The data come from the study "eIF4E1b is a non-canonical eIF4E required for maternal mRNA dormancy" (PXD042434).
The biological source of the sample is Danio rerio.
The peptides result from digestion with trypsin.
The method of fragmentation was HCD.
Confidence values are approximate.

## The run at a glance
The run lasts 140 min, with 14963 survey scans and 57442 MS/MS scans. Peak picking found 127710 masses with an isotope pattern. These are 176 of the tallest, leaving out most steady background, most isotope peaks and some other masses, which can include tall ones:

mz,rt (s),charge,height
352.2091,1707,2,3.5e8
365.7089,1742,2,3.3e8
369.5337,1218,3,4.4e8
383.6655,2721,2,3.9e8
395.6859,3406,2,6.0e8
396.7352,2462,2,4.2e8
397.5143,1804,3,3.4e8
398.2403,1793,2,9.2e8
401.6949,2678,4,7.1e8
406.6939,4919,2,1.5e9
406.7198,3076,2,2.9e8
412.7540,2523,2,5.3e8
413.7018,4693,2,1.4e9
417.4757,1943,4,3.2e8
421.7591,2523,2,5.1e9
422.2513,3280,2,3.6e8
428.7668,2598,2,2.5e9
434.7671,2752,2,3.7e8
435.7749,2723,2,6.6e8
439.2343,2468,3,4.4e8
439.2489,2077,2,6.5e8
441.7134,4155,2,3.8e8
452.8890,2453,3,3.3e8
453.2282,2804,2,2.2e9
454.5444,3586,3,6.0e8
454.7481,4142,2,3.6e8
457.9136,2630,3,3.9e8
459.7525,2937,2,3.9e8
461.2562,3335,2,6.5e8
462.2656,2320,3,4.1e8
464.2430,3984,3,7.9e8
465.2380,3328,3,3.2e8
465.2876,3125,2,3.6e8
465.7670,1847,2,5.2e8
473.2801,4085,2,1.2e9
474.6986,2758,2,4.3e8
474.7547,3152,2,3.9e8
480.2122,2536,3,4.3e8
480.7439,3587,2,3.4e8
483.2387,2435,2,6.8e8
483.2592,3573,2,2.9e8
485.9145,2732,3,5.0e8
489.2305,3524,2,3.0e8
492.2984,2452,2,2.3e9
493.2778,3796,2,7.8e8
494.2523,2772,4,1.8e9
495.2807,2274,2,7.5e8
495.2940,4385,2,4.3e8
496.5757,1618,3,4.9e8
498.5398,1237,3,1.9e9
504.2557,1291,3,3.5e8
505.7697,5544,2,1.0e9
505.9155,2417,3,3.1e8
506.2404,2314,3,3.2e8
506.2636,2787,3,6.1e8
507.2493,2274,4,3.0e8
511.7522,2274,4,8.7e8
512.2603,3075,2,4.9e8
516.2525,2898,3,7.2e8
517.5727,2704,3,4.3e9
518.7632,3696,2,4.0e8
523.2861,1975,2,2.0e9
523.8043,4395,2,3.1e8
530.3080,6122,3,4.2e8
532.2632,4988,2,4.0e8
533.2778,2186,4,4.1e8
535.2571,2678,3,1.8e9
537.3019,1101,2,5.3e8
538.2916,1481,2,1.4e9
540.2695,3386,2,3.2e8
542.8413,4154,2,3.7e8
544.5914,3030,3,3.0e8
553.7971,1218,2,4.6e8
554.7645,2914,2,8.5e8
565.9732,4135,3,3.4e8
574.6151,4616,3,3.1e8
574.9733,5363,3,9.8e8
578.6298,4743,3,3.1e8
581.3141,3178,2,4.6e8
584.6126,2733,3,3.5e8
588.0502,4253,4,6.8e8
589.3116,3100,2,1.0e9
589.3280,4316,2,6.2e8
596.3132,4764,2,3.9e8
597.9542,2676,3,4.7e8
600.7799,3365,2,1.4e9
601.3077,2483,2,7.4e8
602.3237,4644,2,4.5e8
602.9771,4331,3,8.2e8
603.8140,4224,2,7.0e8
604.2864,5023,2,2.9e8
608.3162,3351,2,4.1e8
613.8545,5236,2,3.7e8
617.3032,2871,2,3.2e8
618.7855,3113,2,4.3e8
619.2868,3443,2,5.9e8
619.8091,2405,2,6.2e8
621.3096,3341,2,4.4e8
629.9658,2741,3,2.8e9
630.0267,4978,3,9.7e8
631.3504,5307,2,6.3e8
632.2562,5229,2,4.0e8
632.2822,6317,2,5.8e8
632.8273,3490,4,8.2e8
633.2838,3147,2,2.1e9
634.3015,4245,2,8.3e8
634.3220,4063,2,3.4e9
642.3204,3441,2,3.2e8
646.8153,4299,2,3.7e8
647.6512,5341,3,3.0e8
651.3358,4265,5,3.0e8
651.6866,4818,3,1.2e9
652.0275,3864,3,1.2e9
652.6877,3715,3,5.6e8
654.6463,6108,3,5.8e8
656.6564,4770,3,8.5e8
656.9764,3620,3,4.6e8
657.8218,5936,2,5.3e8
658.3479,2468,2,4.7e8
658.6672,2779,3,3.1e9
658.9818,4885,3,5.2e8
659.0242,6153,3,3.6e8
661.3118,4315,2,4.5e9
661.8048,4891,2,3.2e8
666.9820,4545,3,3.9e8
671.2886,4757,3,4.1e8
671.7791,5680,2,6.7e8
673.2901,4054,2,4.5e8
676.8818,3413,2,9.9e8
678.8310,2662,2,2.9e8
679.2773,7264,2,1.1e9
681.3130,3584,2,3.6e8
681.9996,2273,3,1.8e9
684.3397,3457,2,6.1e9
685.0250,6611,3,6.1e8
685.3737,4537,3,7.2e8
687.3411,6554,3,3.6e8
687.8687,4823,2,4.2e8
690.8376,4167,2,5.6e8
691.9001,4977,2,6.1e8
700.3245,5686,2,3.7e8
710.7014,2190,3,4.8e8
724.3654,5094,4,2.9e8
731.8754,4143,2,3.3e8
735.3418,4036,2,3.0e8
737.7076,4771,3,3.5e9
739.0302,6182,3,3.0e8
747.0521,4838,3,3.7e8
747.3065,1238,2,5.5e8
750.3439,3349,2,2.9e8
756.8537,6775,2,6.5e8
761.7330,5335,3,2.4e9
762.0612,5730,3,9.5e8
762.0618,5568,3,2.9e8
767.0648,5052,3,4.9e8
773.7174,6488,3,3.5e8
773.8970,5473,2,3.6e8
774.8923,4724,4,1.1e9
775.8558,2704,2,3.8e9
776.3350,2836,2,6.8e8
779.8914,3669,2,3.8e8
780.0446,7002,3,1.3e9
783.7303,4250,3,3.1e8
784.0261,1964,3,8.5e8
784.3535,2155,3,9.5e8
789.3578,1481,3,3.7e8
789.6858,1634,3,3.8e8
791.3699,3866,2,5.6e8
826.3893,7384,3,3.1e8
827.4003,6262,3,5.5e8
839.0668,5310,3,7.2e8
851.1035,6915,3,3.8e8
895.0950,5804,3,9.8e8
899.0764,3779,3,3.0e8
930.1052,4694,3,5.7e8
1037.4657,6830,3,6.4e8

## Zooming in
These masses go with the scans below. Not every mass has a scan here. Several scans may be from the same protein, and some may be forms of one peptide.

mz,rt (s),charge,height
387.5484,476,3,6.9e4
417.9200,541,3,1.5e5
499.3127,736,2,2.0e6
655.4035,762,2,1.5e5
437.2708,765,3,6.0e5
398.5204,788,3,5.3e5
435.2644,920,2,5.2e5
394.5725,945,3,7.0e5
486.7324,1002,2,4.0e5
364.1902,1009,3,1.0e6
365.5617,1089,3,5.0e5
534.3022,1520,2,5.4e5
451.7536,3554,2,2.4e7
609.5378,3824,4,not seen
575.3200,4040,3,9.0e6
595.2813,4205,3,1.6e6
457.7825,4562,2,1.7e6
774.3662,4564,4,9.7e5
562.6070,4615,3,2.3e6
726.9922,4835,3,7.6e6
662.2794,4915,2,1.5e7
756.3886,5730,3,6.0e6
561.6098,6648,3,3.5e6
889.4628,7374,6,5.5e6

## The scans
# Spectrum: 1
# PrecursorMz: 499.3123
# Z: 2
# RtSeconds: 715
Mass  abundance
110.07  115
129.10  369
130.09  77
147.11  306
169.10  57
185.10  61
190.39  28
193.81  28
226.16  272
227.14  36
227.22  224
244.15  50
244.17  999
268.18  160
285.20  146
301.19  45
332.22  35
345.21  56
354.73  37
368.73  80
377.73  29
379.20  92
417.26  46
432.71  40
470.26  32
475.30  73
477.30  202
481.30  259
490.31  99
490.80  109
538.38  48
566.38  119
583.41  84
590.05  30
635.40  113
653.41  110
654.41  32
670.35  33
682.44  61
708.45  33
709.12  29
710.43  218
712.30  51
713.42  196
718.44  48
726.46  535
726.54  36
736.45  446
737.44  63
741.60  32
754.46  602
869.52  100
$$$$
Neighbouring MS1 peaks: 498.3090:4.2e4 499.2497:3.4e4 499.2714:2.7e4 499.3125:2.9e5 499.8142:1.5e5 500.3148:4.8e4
Fragment matches: y1 +K = 147.11 | y2 +P = 244.17 | y3 +T = 345.21 | y7 = 713.42 | y8 +R = 869.52 | b2 +KR = 285.20 | b5 +PAL = 566.38 | b6 +S = 653.41 | b7 +T = 754.46 | b7^2+ = 377.73 | y1-H2O = 129.10 | y1-NH3 = 130.09 | y2-H2O = 226.16 | y2-NH3 = 227.14 | b2-NH3 = 268.18 | b6-H2O = 635.40 | b7-H2O = 736.45 | b7-H2O^2+ = 368.73 | b8-H2O^2+ = 417.26 | a5 = 538.38 | a7 = 726.46 | precursor-H2O^2+ = 490.31 | precursor-NH3^2+ = 490.80 | internal-PA = 169.10 | internal-PALST = 470.26
Top candidate: KRPALSTPK - confident, 99%

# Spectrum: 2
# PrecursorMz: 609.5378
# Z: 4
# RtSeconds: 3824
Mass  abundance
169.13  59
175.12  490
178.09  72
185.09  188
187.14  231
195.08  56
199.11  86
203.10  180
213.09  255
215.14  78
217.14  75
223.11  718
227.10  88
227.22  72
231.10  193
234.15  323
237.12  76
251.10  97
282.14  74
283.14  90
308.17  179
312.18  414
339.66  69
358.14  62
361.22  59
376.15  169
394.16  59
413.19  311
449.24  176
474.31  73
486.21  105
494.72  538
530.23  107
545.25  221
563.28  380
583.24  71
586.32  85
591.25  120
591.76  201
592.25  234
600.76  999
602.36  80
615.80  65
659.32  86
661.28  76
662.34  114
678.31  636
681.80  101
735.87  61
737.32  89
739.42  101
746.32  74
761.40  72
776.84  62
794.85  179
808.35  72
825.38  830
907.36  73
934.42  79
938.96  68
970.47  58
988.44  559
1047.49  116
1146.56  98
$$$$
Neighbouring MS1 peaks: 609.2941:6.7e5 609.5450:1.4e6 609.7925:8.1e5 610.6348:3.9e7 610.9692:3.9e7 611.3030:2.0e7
Fragment matches: y1 +R = 175.12 | y3 +SV = 361.22 | y4 +L = 474.31 | y5 +Q = 602.36 | y6 +H = 739.42 | y11^2+ = 681.80 | y12^2+ +E = 746.32 | y13^2+ +P = 794.85 | y13^3+ = 530.23 | b6 = 586.32 | y12-H2O^2+ = 737.32 | b4-NH3^2+ = 178.09
Top candidate: AGKDITFNPEDDDYDHQLSVR - fairly confident, 90%

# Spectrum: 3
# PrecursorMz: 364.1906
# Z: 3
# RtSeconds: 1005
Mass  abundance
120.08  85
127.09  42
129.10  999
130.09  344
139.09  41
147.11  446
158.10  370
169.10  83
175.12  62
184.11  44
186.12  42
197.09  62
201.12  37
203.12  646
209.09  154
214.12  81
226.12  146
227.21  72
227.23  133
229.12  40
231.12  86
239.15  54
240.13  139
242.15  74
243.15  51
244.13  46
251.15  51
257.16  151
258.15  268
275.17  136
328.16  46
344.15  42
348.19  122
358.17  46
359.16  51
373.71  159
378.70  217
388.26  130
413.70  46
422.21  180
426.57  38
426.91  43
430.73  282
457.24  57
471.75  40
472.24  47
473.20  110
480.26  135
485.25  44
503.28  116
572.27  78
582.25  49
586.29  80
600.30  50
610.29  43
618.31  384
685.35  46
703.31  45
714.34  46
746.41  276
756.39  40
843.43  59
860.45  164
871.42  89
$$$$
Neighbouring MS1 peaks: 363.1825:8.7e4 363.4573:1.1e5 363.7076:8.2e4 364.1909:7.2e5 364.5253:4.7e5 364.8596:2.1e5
Fragment matches: no assignments
Top candidate: unknown

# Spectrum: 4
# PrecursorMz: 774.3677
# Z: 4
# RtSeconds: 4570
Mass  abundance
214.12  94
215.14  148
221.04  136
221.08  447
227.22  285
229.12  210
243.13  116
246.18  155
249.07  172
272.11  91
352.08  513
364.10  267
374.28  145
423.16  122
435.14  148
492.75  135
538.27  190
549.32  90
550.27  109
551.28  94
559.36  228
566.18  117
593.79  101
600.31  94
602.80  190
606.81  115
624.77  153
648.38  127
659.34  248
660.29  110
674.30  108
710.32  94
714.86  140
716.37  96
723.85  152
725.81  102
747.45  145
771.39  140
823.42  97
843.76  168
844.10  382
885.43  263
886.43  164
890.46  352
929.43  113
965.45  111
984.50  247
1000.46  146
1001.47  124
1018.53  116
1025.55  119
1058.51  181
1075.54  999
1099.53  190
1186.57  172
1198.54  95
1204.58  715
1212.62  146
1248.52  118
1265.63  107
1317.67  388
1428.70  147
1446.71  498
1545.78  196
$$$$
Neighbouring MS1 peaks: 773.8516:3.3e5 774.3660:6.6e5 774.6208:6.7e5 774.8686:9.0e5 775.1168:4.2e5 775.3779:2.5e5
Fragment matches: y2 +VK = 246.18 | y3 +K = 374.28 | y5 +GQ = 559.36 | y8 +DSE = 890.46 | y9 +Q = 1018.53 | y10 +G = 1075.54 | y10^2+ = 538.27 | y11 +E = 1204.58 | y11^2+ = 602.80 | y12 +I = 1317.67 | y12^2+ = 659.34 | y13 +E = 1446.71 | y13^2+ = 723.85 | y14 +V = 1545.78 | y23^3+ = 843.76 | b3 +MAC[+45.9877] = 352.08 | b5 +VD = 566.18 | b13^2+ = 725.81 | y11-H2O = 1186.57 | y11-H2O^2+ = 593.79 | y13-H2O = 1428.70 | y13-H2O^2+ = 714.86 | internal-NV = 214.12 | internal-EL-CO = 215.14 | internal-AC[+45.9877] = 221.04 | internal-C[+45.9877]V-CO = 221.08 | internal-VE = 229.12 | internal-EL = 243.13 | internal-C[+45.9877]V = 249.07 | internal-C[+45.9877]VD = 364.10 | internal-AC[+45.9877]VD = 435.14 | y23^3+ M+1 = 844.10
Top candidate: MAC[+45.9877]VDPSTKDELNVVEIEGQDSEGQKVK - fairly confident, 90%

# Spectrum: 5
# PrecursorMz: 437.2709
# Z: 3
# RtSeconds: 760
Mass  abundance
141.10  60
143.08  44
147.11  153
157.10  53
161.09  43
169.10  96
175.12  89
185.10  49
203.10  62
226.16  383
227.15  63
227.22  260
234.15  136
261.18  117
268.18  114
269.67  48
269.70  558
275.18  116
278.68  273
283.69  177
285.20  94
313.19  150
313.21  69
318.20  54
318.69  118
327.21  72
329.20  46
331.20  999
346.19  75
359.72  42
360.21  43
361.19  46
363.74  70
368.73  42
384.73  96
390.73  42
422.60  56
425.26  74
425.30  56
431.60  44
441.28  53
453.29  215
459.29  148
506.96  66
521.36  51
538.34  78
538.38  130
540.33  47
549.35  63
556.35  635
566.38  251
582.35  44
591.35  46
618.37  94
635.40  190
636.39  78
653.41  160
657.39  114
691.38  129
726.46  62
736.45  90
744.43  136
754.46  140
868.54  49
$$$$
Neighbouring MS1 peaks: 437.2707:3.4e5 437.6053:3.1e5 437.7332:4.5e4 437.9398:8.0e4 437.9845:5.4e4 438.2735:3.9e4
Relative to scan 1, the neutral mass is about 312.18 Da heavier. Recurring here: that scan's b2, b5, b6, b7 and y1. Shifted by that mass: that scan's y2 to 556.35 (y5 here), y3 to 657.39 (y6 here).
Fragment matches: y1 +K = 147.11 | y2 +S = 234.15 | y3 +P = 331.20 | y4 +K = 459.29 | y5 +P = 556.35 | y5^2+ = 278.68 | y6 +T = 657.39 | y6^2+ = 329.20 | y7 +S = 744.43 | y11^2+ = 591.35 | b2 +KR = 285.20 | b4 +PA = 453.29 | b4^2+ = 227.15 | b5 +L = 566.38 | b5^2+ = 283.69 | b6 +S = 653.41 | b6^2+ = 327.21 | b7 +T = 754.46 | b11^2+ = 582.35 | y3-H2O = 313.19 | y3-H2O^2+ = 157.10 | y4-H2O = 441.28 | y5-H2O = 538.34 | y5-H2O^2+ = 269.67 | b2-NH3 = 268.18 | b5-NH3 = 549.35 | b5-NH3^2+ = 275.18 | b6-H2O = 635.40 | b6-H2O^2+ = 318.20 | b6-NH3^2+ = 318.69 | b7-H2O = 736.45 | b7-H2O^2+ = 368.73 | a4 = 425.30 | a5 = 538.38 | a7 = 726.46 | precursor-NH3^3+ = 431.60 | internal-PA-CO = 141.10 | internal-PA = 169.10 | internal-PK = 226.16
Top candidate: KRPALSTPKPSK - confident, 99%

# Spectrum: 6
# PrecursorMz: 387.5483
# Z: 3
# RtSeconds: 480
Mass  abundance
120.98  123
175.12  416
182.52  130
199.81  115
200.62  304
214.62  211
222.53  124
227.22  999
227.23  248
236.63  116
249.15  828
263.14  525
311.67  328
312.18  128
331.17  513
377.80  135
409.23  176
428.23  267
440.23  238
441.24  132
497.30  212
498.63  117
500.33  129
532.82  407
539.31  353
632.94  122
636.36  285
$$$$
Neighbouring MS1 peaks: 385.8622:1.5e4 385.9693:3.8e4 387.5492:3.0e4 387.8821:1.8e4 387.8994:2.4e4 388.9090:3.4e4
Fragment matches: y1 +R = 175.12 | y2 +H = 312.18 | y3 +Q = 440.23 | y4 +V = 539.31 | y5 +P = 636.36 | b3 +SSR = 331.17 | b4 +P = 428.23 | b4^2+ = 214.62 | b5^2+ +P = 263.14 | b6^2+ +P = 311.67
Top candidate: SSRPPPVQHR - confident, 99%

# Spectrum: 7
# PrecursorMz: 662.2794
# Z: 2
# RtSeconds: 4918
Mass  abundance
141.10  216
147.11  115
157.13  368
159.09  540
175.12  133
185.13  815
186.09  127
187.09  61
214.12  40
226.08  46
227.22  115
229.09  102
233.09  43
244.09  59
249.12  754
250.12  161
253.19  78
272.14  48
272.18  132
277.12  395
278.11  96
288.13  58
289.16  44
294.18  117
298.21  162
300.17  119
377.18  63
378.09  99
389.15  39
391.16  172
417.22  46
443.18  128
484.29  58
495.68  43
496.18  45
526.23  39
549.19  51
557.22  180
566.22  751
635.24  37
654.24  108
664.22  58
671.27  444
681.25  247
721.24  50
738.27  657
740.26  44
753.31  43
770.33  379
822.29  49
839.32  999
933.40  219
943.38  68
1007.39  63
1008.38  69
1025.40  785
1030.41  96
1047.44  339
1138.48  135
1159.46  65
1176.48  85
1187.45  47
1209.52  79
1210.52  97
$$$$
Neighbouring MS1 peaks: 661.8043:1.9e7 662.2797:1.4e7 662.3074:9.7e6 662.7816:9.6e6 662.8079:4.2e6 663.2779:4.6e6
Fragment matches: y1 +K = 147.11 | y2 +F = 294.18 | y3 +C[+45.9877] = 443.18 | y4 +N = 557.22 | y5 +N = 671.27 | y6 +V = 770.33 | y7 +Y = 933.40 | y8 +N = 1047.44 | y9 +E = 1176.48 | b2 +FE = 277.12 | b3 +N = 391.16 | y5-NH3 = 654.24 | y6-NH3 = 753.31 | y8-NH3 = 1030.41 | y9-NH3 = 1159.46 | a2 = 249.12 | internal-NYV = 377.18 | internal-NNC[+45.9877] = 378.09
Top candidate: FENYVNNC[+45.9877]FK - fairly confident, 90%

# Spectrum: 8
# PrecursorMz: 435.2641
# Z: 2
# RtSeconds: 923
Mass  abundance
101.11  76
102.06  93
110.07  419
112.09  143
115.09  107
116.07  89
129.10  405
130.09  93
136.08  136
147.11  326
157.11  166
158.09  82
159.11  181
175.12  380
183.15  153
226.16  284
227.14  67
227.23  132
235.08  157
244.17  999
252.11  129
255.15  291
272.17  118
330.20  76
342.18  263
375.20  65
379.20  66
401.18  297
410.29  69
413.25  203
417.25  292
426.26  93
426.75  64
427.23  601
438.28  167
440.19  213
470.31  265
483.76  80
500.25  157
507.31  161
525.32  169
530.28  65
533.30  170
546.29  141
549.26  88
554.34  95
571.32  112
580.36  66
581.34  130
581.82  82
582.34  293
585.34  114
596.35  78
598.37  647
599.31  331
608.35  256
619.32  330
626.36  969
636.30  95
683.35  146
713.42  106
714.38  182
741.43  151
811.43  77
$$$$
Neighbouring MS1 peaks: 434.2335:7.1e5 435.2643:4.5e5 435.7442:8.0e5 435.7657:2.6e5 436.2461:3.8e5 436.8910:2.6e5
Against scan 1, the neutral mass is about 128.10 Da lighter. The peaks in common include that scan's y1, y2 and y7. Shifted by that mass: that scan's b5 to 438.28 (b4 here), b6 to 525.32 (b5 here), b7 to 626.36 (b6 here).
Fragment matches: y1 +K = 147.11 | y2 +P = 244.17 | y7 = 713.42 | b4 = 438.28 | b5 +S = 525.32 | b6 +T = 626.36 | y1-H2O = 129.10 | y1-NH3 = 130.09 | y2-H2O = 226.16 | y2-NH3 = 227.14 | b5-H2O = 507.31 | b6-H2O = 608.35 | a4 = 410.29 | a6 = 598.37 | precursor-H2O^2+ = 426.26 | precursor-NH3^2+ = 426.75 | immonium K = 101.11 | immonium R-NH3 = 112.09
Top candidate: RPALSTPK - confident, 99%

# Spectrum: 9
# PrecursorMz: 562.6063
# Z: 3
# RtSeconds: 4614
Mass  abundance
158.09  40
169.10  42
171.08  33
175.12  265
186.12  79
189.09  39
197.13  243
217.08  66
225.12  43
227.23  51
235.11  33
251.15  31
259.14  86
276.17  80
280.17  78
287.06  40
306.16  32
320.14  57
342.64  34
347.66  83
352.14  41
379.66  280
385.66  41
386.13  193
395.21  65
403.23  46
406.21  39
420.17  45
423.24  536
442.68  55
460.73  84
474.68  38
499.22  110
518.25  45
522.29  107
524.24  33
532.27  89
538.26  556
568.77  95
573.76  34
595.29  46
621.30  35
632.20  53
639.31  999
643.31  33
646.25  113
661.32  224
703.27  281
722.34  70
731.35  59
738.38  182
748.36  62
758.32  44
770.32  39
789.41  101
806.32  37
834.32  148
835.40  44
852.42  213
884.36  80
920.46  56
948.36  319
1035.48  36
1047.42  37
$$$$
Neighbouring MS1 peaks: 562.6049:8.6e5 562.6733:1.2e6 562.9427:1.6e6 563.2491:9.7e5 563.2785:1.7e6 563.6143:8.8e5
Fragment matches: no assignments
Top candidate: no reliable match

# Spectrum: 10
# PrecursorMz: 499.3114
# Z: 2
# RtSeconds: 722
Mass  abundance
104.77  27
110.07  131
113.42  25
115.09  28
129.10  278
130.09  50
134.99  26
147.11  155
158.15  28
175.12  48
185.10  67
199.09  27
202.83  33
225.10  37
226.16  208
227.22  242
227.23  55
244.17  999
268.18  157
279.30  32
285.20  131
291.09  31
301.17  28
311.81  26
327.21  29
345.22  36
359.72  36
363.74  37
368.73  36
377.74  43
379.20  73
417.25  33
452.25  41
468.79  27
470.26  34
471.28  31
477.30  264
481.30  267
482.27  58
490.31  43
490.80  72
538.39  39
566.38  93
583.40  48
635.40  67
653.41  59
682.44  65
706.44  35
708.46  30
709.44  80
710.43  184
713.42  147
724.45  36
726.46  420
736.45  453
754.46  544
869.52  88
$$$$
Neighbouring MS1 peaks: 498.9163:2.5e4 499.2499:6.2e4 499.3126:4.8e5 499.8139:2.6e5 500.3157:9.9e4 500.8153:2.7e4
Same precursor as scan 1 and at about the same time. Recurring here: that scan's b6, b7, b7^2+, y1, y2, y3, y7 and y8.
Fragment matches: y1 +K = 147.11 | y2 +P = 244.17 | y3 +T = 345.22 | y7 = 713.42 | y8 +R = 869.52 | b2 +KR = 285.20 | b5 +PAL = 566.38 | b6 +S = 653.41 | b6^2+ = 327.21 | b7 +T = 754.46 | b7^2+ = 377.74 | y1-H2O = 129.10 | y1-NH3 = 130.09 | y2-H2O = 226.16 | b2-NH3 = 268.18 | b6-H2O = 635.40 | b7-H2O = 736.45 | b7-H2O^2+ = 368.73 | b8-H2O^2+ = 417.25 | a5 = 538.39 | a7 = 726.46 | precursor-H2O^2+ = 490.31 | precursor-NH3^2+ = 490.80 | internal-PALST = 470.26
Top candidate: KRPALSTPK - confident, 99%

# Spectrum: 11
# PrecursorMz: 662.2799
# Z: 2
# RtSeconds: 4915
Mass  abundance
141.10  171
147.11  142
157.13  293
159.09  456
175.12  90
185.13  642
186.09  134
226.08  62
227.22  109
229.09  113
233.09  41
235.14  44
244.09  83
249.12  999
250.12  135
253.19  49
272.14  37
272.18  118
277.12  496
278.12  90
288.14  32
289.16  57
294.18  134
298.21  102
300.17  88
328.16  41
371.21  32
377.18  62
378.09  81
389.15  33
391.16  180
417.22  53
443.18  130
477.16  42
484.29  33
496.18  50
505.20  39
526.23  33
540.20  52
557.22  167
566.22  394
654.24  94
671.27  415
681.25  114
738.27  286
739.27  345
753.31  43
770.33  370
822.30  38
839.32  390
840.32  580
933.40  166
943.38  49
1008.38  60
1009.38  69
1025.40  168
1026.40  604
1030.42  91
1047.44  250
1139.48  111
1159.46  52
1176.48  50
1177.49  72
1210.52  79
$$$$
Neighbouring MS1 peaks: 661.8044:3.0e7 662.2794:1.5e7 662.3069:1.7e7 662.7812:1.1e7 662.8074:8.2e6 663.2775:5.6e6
Same precursor as scan 7 and at about the same time. Shared peaks include scan 7's y2, y3, y4, y5, y6, y7, y8 and y9.
Fragment matches: y1 +K = 147.11 | y2 +F = 294.18 | y3 +C[+45.9877] = 443.18 | y4 +N = 557.22 | y5 +N = 671.27 | y6 +V = 770.33 | y7 +Y = 933.40 | y8 +N = 1047.44 | y9 +E = 1176.48 | b2 +FE = 277.12 | b3 +N = 391.16 | y4-NH3 = 540.20 | y5-NH3 = 654.24 | y6-NH3 = 753.31 | y8-NH3 = 1030.42 | y9-NH3 = 1159.46 | a2 = 249.12 | internal-VNN = 328.16 | internal-NYV = 377.18 | internal-NNC[+45.9877] = 378.09 | internal-VNNC[+45.9877] = 477.16 | y9 M+1 = 1177.49
Top candidate: FENYVNNC[+45.9877]FK - fairly confident, 90%

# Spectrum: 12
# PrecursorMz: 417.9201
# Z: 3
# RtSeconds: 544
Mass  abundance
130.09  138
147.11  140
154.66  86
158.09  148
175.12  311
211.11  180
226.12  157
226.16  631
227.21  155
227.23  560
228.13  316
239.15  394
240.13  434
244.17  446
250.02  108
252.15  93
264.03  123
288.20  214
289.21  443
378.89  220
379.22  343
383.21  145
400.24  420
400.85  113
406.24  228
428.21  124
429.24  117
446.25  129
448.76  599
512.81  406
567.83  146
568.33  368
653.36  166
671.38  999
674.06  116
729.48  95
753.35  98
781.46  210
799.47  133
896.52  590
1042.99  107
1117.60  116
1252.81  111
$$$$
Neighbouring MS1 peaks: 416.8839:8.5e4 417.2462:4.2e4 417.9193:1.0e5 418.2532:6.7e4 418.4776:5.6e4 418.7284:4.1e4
Fragment matches: y1 +K = 147.11 | y2 +P = 244.17 | y6 = 671.38 | y7 +K = 799.47 | y7^2+ = 400.24 | y8 +P = 896.52 | y8^2+ = 448.76 | y9^2+ +K = 512.81 | b2 +VQ = 228.13 | y1-NH3 = 130.09 | y2-H2O = 226.16 | y6-H2O = 653.36 | y7-H2O = 781.46 | y10-H2O^2+ = 567.83 | y10-NH3^2+ = 568.33 | b2-NH3 = 211.11 | internal-PQ = 226.12 | internal-PQTT = 428.21
Top candidate: VQKPKPQTTPK - confident, 99%

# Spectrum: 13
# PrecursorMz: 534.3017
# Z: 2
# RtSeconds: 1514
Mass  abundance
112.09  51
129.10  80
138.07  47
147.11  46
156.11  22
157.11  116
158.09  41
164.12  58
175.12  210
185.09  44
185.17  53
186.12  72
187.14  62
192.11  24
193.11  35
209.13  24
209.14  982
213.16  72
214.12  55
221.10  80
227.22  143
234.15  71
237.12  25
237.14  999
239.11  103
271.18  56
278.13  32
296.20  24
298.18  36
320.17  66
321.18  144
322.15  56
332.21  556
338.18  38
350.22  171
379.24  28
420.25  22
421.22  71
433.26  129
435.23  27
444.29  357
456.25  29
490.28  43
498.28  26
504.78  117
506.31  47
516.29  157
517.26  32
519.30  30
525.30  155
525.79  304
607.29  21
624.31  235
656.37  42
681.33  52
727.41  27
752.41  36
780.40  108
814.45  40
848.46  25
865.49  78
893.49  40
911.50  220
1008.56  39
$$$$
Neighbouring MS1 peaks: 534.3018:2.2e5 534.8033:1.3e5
Fragment matches: y1 +R = 175.12 | y4 +GVI = 444.29 | y6 +PD = 656.37 | y7 +A = 727.41 | y8 +S = 814.45 | y9 +P = 911.50 | y9^2+ = 456.25 | b6 = 624.31 | b7 +G = 681.33 | b8 +V = 780.40 | b9 +I = 893.49 | y1-H2O = 157.11 | y1-NH3 = 158.09 | y2-NH3 = 271.18 | b2-NH3 = 237.14 | b6-NH3 = 607.29 | a8 = 752.41 | a9 = 865.49 | precursor-H2O^2+ = 525.30 | precursor-NH3^2+ = 525.79 | internal-PS = 185.09 | internal-VI-CO = 185.17 | internal-VI = 213.16 | immonium R-NH3 = 112.09
Top candidate: RPSAPDGVIR - confident, 99%

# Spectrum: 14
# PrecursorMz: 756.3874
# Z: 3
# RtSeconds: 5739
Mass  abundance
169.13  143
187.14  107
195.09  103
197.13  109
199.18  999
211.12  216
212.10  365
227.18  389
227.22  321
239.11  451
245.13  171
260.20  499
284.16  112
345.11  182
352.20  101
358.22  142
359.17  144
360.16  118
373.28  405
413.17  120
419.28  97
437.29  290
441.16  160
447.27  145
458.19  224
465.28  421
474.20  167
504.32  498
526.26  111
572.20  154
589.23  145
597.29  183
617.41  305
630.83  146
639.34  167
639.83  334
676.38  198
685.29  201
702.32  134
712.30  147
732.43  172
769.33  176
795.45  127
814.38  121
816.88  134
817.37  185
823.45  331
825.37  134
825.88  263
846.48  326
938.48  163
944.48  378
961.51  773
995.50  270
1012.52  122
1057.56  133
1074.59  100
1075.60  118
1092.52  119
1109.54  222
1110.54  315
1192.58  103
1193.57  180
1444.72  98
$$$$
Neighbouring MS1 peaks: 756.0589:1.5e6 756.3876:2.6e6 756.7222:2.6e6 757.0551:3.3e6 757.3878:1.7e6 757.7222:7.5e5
Fragment matches: no assignments
Top candidate: unassigned

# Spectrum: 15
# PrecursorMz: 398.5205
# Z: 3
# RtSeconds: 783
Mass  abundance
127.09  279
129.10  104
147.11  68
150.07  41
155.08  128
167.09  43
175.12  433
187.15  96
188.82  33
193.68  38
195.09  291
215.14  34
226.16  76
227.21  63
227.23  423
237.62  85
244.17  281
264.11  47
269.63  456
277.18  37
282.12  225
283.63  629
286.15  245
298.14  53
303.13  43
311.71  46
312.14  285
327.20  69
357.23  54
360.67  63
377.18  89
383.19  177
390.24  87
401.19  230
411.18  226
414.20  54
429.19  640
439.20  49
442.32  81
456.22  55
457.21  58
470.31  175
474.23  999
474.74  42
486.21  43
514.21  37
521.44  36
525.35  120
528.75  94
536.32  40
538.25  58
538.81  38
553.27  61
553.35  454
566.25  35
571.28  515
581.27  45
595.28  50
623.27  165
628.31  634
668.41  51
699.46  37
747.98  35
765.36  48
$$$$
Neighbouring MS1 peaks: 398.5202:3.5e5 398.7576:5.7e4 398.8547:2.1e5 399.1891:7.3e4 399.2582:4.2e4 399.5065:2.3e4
Fragment matches: y1 +R = 175.12 | y3 +SD = 377.18 | y4 +P = 474.23 | y4^2+ = 237.62 | y5 +P = 571.28 | y5^2+ = 286.15 | y6 +G = 628.31 | y7 +H = 765.36 | y7^2+ = 383.19 | y10^2+ +GSF = 528.75 | b2 +HG = 195.09 | b3 +S = 282.12 | b4 +F = 429.19 | b5 +H = 566.25 | b5^2+ = 283.63 | b6 +G = 623.27 | b6^2+ = 312.14 | b7^2+ +P = 360.67 | y4-H2O = 456.22 | y4-NH3 = 457.21 | y5-H2O = 553.27 | b3-H2O = 264.11 | b4-H2O = 411.18 | b6-H2O^2+ = 303.13 | a2 = 167.09 | a4 = 401.19 | a5 = 538.25 | a6 = 595.28 | internal-GP-CO = 127.09 | internal-GP = 155.08
Top candidate: HGSFHGPPSDR - confident, 99%

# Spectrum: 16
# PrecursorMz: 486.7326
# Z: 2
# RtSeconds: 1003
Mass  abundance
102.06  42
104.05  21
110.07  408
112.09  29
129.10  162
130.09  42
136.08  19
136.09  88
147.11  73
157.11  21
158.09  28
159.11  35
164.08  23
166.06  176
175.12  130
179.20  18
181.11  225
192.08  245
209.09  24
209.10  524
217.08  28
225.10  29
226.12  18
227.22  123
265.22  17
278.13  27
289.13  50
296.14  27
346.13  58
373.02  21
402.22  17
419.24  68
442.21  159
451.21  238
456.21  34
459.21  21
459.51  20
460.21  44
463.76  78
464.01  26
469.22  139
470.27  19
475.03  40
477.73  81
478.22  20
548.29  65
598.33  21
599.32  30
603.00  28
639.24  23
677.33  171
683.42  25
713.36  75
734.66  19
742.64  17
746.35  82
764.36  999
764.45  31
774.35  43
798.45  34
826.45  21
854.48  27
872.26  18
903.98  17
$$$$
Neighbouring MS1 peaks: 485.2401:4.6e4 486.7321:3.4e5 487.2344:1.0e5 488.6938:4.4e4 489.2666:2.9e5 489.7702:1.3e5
Fragment matches: y1 +R = 175.12 | y3 +LM = 419.24 | y4 +E = 548.29 | y5 +E = 677.33 | y6 +S = 764.36 | y7^2+ +H = 451.21 | b2 +AH = 209.10 | b3 +S = 296.14 | y1-H2O = 157.11 | y1-NH3 = 158.09 | y2-NH3 = 289.13 | y3-NH3 = 402.22 | y6-H2O = 746.35 | y7-H2O^2+ = 442.21 | b3-H2O = 278.13 | a2 = 181.11 | precursor-H2O^2+ = 477.73 | precursor-NH3^2+ = 478.22 | internal-SE = 217.08 | internal-HS = 225.10 | internal-SEE = 346.13 | internal-SEEL = 459.21 | immonium E = 102.06 | immonium M = 104.05 | immonium H = 110.07 | immonium R-NH3 = 112.09
Top candidate: AHSEELMR - confident, 99%

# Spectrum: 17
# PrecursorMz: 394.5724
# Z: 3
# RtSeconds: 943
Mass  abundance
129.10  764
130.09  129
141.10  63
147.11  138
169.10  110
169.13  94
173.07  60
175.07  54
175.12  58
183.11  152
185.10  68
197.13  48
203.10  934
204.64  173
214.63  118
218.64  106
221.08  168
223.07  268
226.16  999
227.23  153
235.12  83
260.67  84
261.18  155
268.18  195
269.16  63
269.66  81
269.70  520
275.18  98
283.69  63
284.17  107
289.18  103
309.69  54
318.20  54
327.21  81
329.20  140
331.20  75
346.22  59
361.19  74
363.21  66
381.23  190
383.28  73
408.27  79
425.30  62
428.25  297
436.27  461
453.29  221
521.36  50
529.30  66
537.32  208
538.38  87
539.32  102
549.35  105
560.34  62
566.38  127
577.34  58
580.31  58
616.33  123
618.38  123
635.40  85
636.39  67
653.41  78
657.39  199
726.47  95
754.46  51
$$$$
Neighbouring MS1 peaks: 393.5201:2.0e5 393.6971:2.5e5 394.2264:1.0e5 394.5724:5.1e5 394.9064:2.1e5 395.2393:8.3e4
Against scan 5, this peptide measures about 128.10 Da lighter. The peaks in common include that scan's b4, b5, b5^2+, b6, b6^2+ and b7. Moved by the same mass, divided by the ion's charge: that scan's y3 to 203.10 (y2 here), y4 to 331.20 (y3 here), y5 to 428.25 (y4 here), y5^2+ to 214.63 (y4^2+ here), y6 to 529.30 (y5 here).
Fragment matches: y2 +PS = 203.10 | y3 +K = 331.20 | y4 +P = 428.25 | y4^2+ = 214.63 | y5 +T = 529.30 | y6 +S = 616.33 | b4 = 453.29 | b5 +L = 566.38 | b5^2+ = 283.69 | b6 +S = 653.41 | b6^2+ = 327.21 | b7 +T = 754.46 | b2-NH3 = 268.18 | b4-NH3 = 436.27 | b4-NH3^2+ = 218.64 | b5-NH3 = 549.35 | b5-NH3^2+ = 275.18 | b6-H2O = 635.40 | b6-NH3 = 636.39 | b6-H2O^2+ = 318.20 | a4 = 425.30 | a5 = 538.38 | a7 = 726.47
Top candidate: KRPALSTPKPS - confident, 99%

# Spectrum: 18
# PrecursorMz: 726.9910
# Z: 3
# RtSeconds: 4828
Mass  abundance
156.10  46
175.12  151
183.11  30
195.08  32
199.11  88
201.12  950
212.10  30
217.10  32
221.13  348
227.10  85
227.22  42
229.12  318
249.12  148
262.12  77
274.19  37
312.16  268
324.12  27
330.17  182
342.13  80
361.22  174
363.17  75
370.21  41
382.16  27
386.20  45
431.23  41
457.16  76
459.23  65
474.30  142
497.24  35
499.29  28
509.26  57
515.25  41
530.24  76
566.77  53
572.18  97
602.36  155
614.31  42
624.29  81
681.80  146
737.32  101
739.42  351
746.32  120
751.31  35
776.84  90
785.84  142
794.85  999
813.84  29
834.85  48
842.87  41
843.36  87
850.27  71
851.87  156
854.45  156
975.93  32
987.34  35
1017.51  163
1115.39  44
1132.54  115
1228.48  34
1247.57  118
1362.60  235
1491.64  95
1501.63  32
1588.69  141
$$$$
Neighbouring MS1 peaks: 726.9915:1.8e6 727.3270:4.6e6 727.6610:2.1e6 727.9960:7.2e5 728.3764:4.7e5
Against scan 2, the neutral mass is about 256.17 Da lighter. Shared peaks include that scan's y1, y3, y4, y5, y6, y11^2+, y12^2+ and y13^2+.
Fragment matches: y1 +R = 175.12 | y2 +V = 274.19 | y3 +S = 361.22 | y4 +L = 474.30 | y5 +Q = 602.36 | y6 +H = 739.42 | y6^2+ = 370.21 | y7 +D = 854.45 | y8 +Y = 1017.51 | y8^2+ = 509.26 | y9 +D = 1132.54 | y9^2+ = 566.77 | y10 +D = 1247.57 | y10^2+ = 624.29 | y11 +D = 1362.60 | y11^2+ = 681.80 | y12 +E = 1491.64 | y12^2+ = 746.32 | y13 +P = 1588.69 | y13^2+ = 794.85 | y14^2+ +N = 851.87 | y16^2+ +TF = 975.93 | b2 +DI = 229.12 | b3 +T = 330.17 | y12-H2O^2+ = 737.32 | y13-H2O^2+ = 785.84 | y14-H2O^2+ = 842.87 | y14-NH3^2+ = 843.36 | b3-H2O = 312.16 | b4-H2O = 459.23 | a2 = 201.12 | internal-PE-CO = 199.11 | internal-NP = 212.10 | internal-TF-CO = 221.13 | internal-PE = 227.10 | internal-TF = 249.12 | internal-FN = 262.12 | internal-PED-H2O = 324.12 | internal-PED = 342.13 | internal-TFN = 363.17 | internal-PEDD = 457.16 | internal-PEDDD = 572.18
Top candidate: DITFNPEDDDYDHQLSVR - confident, 99%

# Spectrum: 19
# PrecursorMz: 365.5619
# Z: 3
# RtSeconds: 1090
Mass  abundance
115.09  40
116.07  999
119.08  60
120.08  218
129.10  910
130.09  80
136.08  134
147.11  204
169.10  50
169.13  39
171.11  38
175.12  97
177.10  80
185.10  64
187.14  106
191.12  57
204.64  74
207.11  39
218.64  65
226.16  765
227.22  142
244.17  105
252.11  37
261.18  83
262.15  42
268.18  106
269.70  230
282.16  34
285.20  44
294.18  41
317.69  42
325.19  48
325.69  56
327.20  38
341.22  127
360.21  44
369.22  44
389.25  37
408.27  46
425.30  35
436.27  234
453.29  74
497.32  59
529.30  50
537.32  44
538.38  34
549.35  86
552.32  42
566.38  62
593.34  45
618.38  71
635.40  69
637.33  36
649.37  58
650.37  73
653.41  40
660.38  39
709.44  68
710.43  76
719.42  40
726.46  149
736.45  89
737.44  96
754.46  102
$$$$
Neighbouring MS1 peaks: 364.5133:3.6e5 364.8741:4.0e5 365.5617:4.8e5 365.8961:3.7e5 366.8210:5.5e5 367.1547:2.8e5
Against scan 17, this peptide measures about 87.03 Da lighter. The peaks in common include scan 17's b4, b5, b6 and b7. Moved by the same mass, divided by the ion's charge: that scan's y2 to 116.07 (y1 here), y3 to 244.17 (y2 here), y4 to 341.22 (y3 here), y4^2+ to 171.11 (y3^2+ here), y6 to 529.30 (y5 here).
Fragment matches: y1 +P = 116.07 | y2 +K = 244.17 | y3 +P = 341.22 | y3^2+ = 171.11 | y5 +ST = 529.30 | b2 +KR = 285.20 | b4 +PA = 453.29 | b5 +L = 566.38 | b6 +S = 653.41 | b7 +T = 754.46 | y2-H2O = 226.16 | b2-NH3 = 268.18 | b4-NH3 = 436.27 | b4-NH3^2+ = 218.64 | b5-NH3 = 549.35 | b6-H2O = 635.40 | b7-H2O = 736.45 | b7-NH3^2+ = 369.22 | a4 = 425.30 | a5 = 538.38 | a7 = 726.46 | internal-TPK = 327.20
Top candidate: KRPALSTPKP - confident, 99%

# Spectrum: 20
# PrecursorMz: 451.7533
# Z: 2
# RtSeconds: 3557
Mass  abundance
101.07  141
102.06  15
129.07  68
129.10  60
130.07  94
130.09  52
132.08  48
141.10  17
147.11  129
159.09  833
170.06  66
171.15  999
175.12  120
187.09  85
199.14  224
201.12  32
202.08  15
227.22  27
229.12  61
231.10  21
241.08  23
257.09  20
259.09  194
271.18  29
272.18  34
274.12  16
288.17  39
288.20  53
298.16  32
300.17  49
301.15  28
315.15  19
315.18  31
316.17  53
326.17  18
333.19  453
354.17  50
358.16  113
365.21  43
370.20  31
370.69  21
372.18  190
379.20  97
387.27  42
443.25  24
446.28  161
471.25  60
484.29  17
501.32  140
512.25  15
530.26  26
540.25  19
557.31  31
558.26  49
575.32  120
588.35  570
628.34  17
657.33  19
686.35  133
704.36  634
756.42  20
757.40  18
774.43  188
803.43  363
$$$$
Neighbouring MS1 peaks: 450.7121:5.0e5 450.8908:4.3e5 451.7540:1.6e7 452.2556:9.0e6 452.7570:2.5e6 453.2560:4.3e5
Fragment matches: y1 +K = 147.11 | y2 +W = 333.19 | y3 +L = 446.28 | y4 +E = 575.32 | y5 +E = 704.36 | y6 +V = 803.43 | b2 +VV = 199.14 | y1-H2O = 129.10 | y1-NH3 = 130.09 | y2-H2O = 315.18 | y2-NH3 = 316.17 | y4-H2O = 557.31 | y5-H2O = 686.35 | a2 = 171.15 | internal-VE-CO = 201.12 | internal-VE = 229.12 | internal-EE-CO = 231.10 | internal-EE-H2O = 241.08 | internal-EE = 259.09 | internal-LW-CO = 272.18 | internal-LW = 300.17 | internal-EEL-H2O = 354.17 | internal-VEE = 358.16 | internal-EEL = 372.18 | internal-VEEL = 471.25 | internal-EELW = 558.26 | immonium E = 102.06 | immonium W = 159.09
Top candidate: VVEELWK - confident, 99%
Further peaks fit a co-eluting peptide: GAWSNVLR, charge 2, m/z 451.75; its peaks: b2 = 129.07 | y1 = 175.12 | y2 = 288.20 | b3 = 315.15 | y3 = 387.27 | y4 = 501.32 | y5 = 588.35 | y6 = 774.43

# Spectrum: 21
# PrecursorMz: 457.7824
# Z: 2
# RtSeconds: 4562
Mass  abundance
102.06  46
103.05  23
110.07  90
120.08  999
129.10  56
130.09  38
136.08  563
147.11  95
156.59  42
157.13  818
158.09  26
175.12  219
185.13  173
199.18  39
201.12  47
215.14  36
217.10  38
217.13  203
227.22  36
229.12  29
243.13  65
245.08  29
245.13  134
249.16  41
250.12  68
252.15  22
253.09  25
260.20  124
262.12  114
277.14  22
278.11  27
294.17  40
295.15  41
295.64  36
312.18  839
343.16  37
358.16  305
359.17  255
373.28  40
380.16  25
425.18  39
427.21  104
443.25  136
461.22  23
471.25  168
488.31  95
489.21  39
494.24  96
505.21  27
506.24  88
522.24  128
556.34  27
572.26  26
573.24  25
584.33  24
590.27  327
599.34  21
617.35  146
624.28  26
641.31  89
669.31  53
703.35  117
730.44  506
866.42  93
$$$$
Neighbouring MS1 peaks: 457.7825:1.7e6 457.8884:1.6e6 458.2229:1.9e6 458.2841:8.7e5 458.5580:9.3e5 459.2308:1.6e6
Fragment matches: y1 +K = 147.11 | y2 +I = 260.20 | y3 +I = 373.28 | y4 +D = 488.31 | y5 +E = 617.35 | y6 +L = 730.44 | b2 +AI = 185.13 | y1-H2O = 129.10 | y1-NH3 = 130.09 | y5-H2O = 599.34 | a2 = 157.13 | internal-LED = 358.16 | internal-ILED = 471.25 | immonium E = 102.06
Top candidate: AILEDIIK - confident, 99%
Further peaks fit a co-eluting peptide: FPFNYIYDHR, charge 3, m/z 457.89; its peaks: y1 = 175.12 | b2 = 245.13 | y2 = 312.18 | y3 = 427.21 | b4 = 506.24 | y4 = 590.27 | b5 = 669.31 | y5 = 703.35 | y6 = 866.42

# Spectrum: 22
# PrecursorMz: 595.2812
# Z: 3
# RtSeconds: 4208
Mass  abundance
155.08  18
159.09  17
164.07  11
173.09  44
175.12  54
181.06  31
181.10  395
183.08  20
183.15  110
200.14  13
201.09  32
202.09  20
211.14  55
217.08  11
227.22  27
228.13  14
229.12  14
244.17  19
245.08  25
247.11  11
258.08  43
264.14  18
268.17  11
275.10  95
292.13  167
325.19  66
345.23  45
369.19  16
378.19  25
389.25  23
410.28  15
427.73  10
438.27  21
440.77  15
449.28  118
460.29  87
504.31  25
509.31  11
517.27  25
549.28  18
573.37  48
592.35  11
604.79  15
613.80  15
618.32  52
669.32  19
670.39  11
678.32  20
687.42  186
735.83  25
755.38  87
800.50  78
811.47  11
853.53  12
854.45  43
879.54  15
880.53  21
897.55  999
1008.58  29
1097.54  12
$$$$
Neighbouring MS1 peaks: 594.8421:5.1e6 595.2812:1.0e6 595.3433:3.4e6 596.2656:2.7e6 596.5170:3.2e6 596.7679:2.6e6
Fragment matches: y1 +R = 175.12 | y3 +IG = 345.23 | y5 +GD = 517.27 | y6 +T = 618.32 | y7 +H = 755.38 | y7^2+ = 378.19 | y8 +V = 854.45 | y8^2+ = 427.73 | y10 +GW = 1097.54 | y10^2+ = 549.28 | y11^2+ +E = 613.80 | y12^2+ +E = 678.32 | y13^2+ +D = 735.83 | b2 +EA = 201.09 | y7-H2O^2+ = 369.19 | y11-H2O^2+ = 604.79 | y12-H2O^2+ = 669.32 | b2-H2O = 183.08 | a2 = 173.09 | immonium W = 159.09
Top candidate: EALDEEGWVHTGDIGR - confident, 99%
Further peaks fit a co-eluting peptide: YQPLNIATIR, charge 2, m/z 594.84; its peaks: b2 = 292.13 | y3 = 389.25 | y4 = 460.29 | y5 = 573.37 | y6 = 687.42 | y7 = 800.50 | y8 = 897.55

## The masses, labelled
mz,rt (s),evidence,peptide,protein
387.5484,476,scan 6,SSRPPPVQHR,si:ch211-114c12.2
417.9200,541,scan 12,VQKPKPQTTPK,si:ch211-114c12.2
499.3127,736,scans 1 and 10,KRPALSTPK,npm1a
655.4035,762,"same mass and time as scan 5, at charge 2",KRPALSTPKPSK,npm1a
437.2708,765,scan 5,KRPALSTPKPSK,npm1a
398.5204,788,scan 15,HGSFHGPPSDR,si:ch211-114c12.2
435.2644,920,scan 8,RPALSTPK,npm1a
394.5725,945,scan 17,KRPALSTPKPS,npm1a
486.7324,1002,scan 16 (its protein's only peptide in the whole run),AHSEELMR,nono (rests on one peptide)
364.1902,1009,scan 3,unknown,-
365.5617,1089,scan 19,KRPALSTPKP,npm1a
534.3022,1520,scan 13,RPSAPDGVIR,si:ch211-114c12.2
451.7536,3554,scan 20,VVEELWK,npm1a
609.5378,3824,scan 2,AGKDITFNPEDDDYDHQLSVR,npm1a
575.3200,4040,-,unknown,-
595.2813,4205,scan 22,EALDEEGWVHTGDIGR,acsl1b
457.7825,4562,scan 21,AILEDIIK,acsl1b
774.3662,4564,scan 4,MAC[+45.9877]VDPSTKDELNVVEIEGQDSEGQKVK,npm1a
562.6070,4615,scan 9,unknown,-
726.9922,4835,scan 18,DITFNPEDDDYDHQLSVR,npm1a
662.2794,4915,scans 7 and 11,FENYVNNC[+45.9877]FK,npm1a
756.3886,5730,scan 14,unknown,-
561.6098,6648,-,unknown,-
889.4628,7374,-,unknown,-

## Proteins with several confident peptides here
- Scans 1, 2, 4, 5, 7, 8, 10, 11, 17, 18, 19 and 20: 10 peptides of Nucleophosmin (npm1a, E7FCU0). These scans cover residues 19-67, 137-148, 252-261 and 267-273 of its 279 residues.
- Scans 6, 12, 13 and 15: 4 peptides of Hi37 (si:ch211-114c12.2, Q6DRQ1). These scans cover residues 108-117, 148-158, 388-398 and 553-562 of its 613 residues.
- Scans 21 and 22: 2 peptides of Long-chain-fatty-acid--CoA ligase 1b isoform X1 (acsl1b, A0AC58H651). These scans cover residues 527-542 and 632-639 of its 697 residues.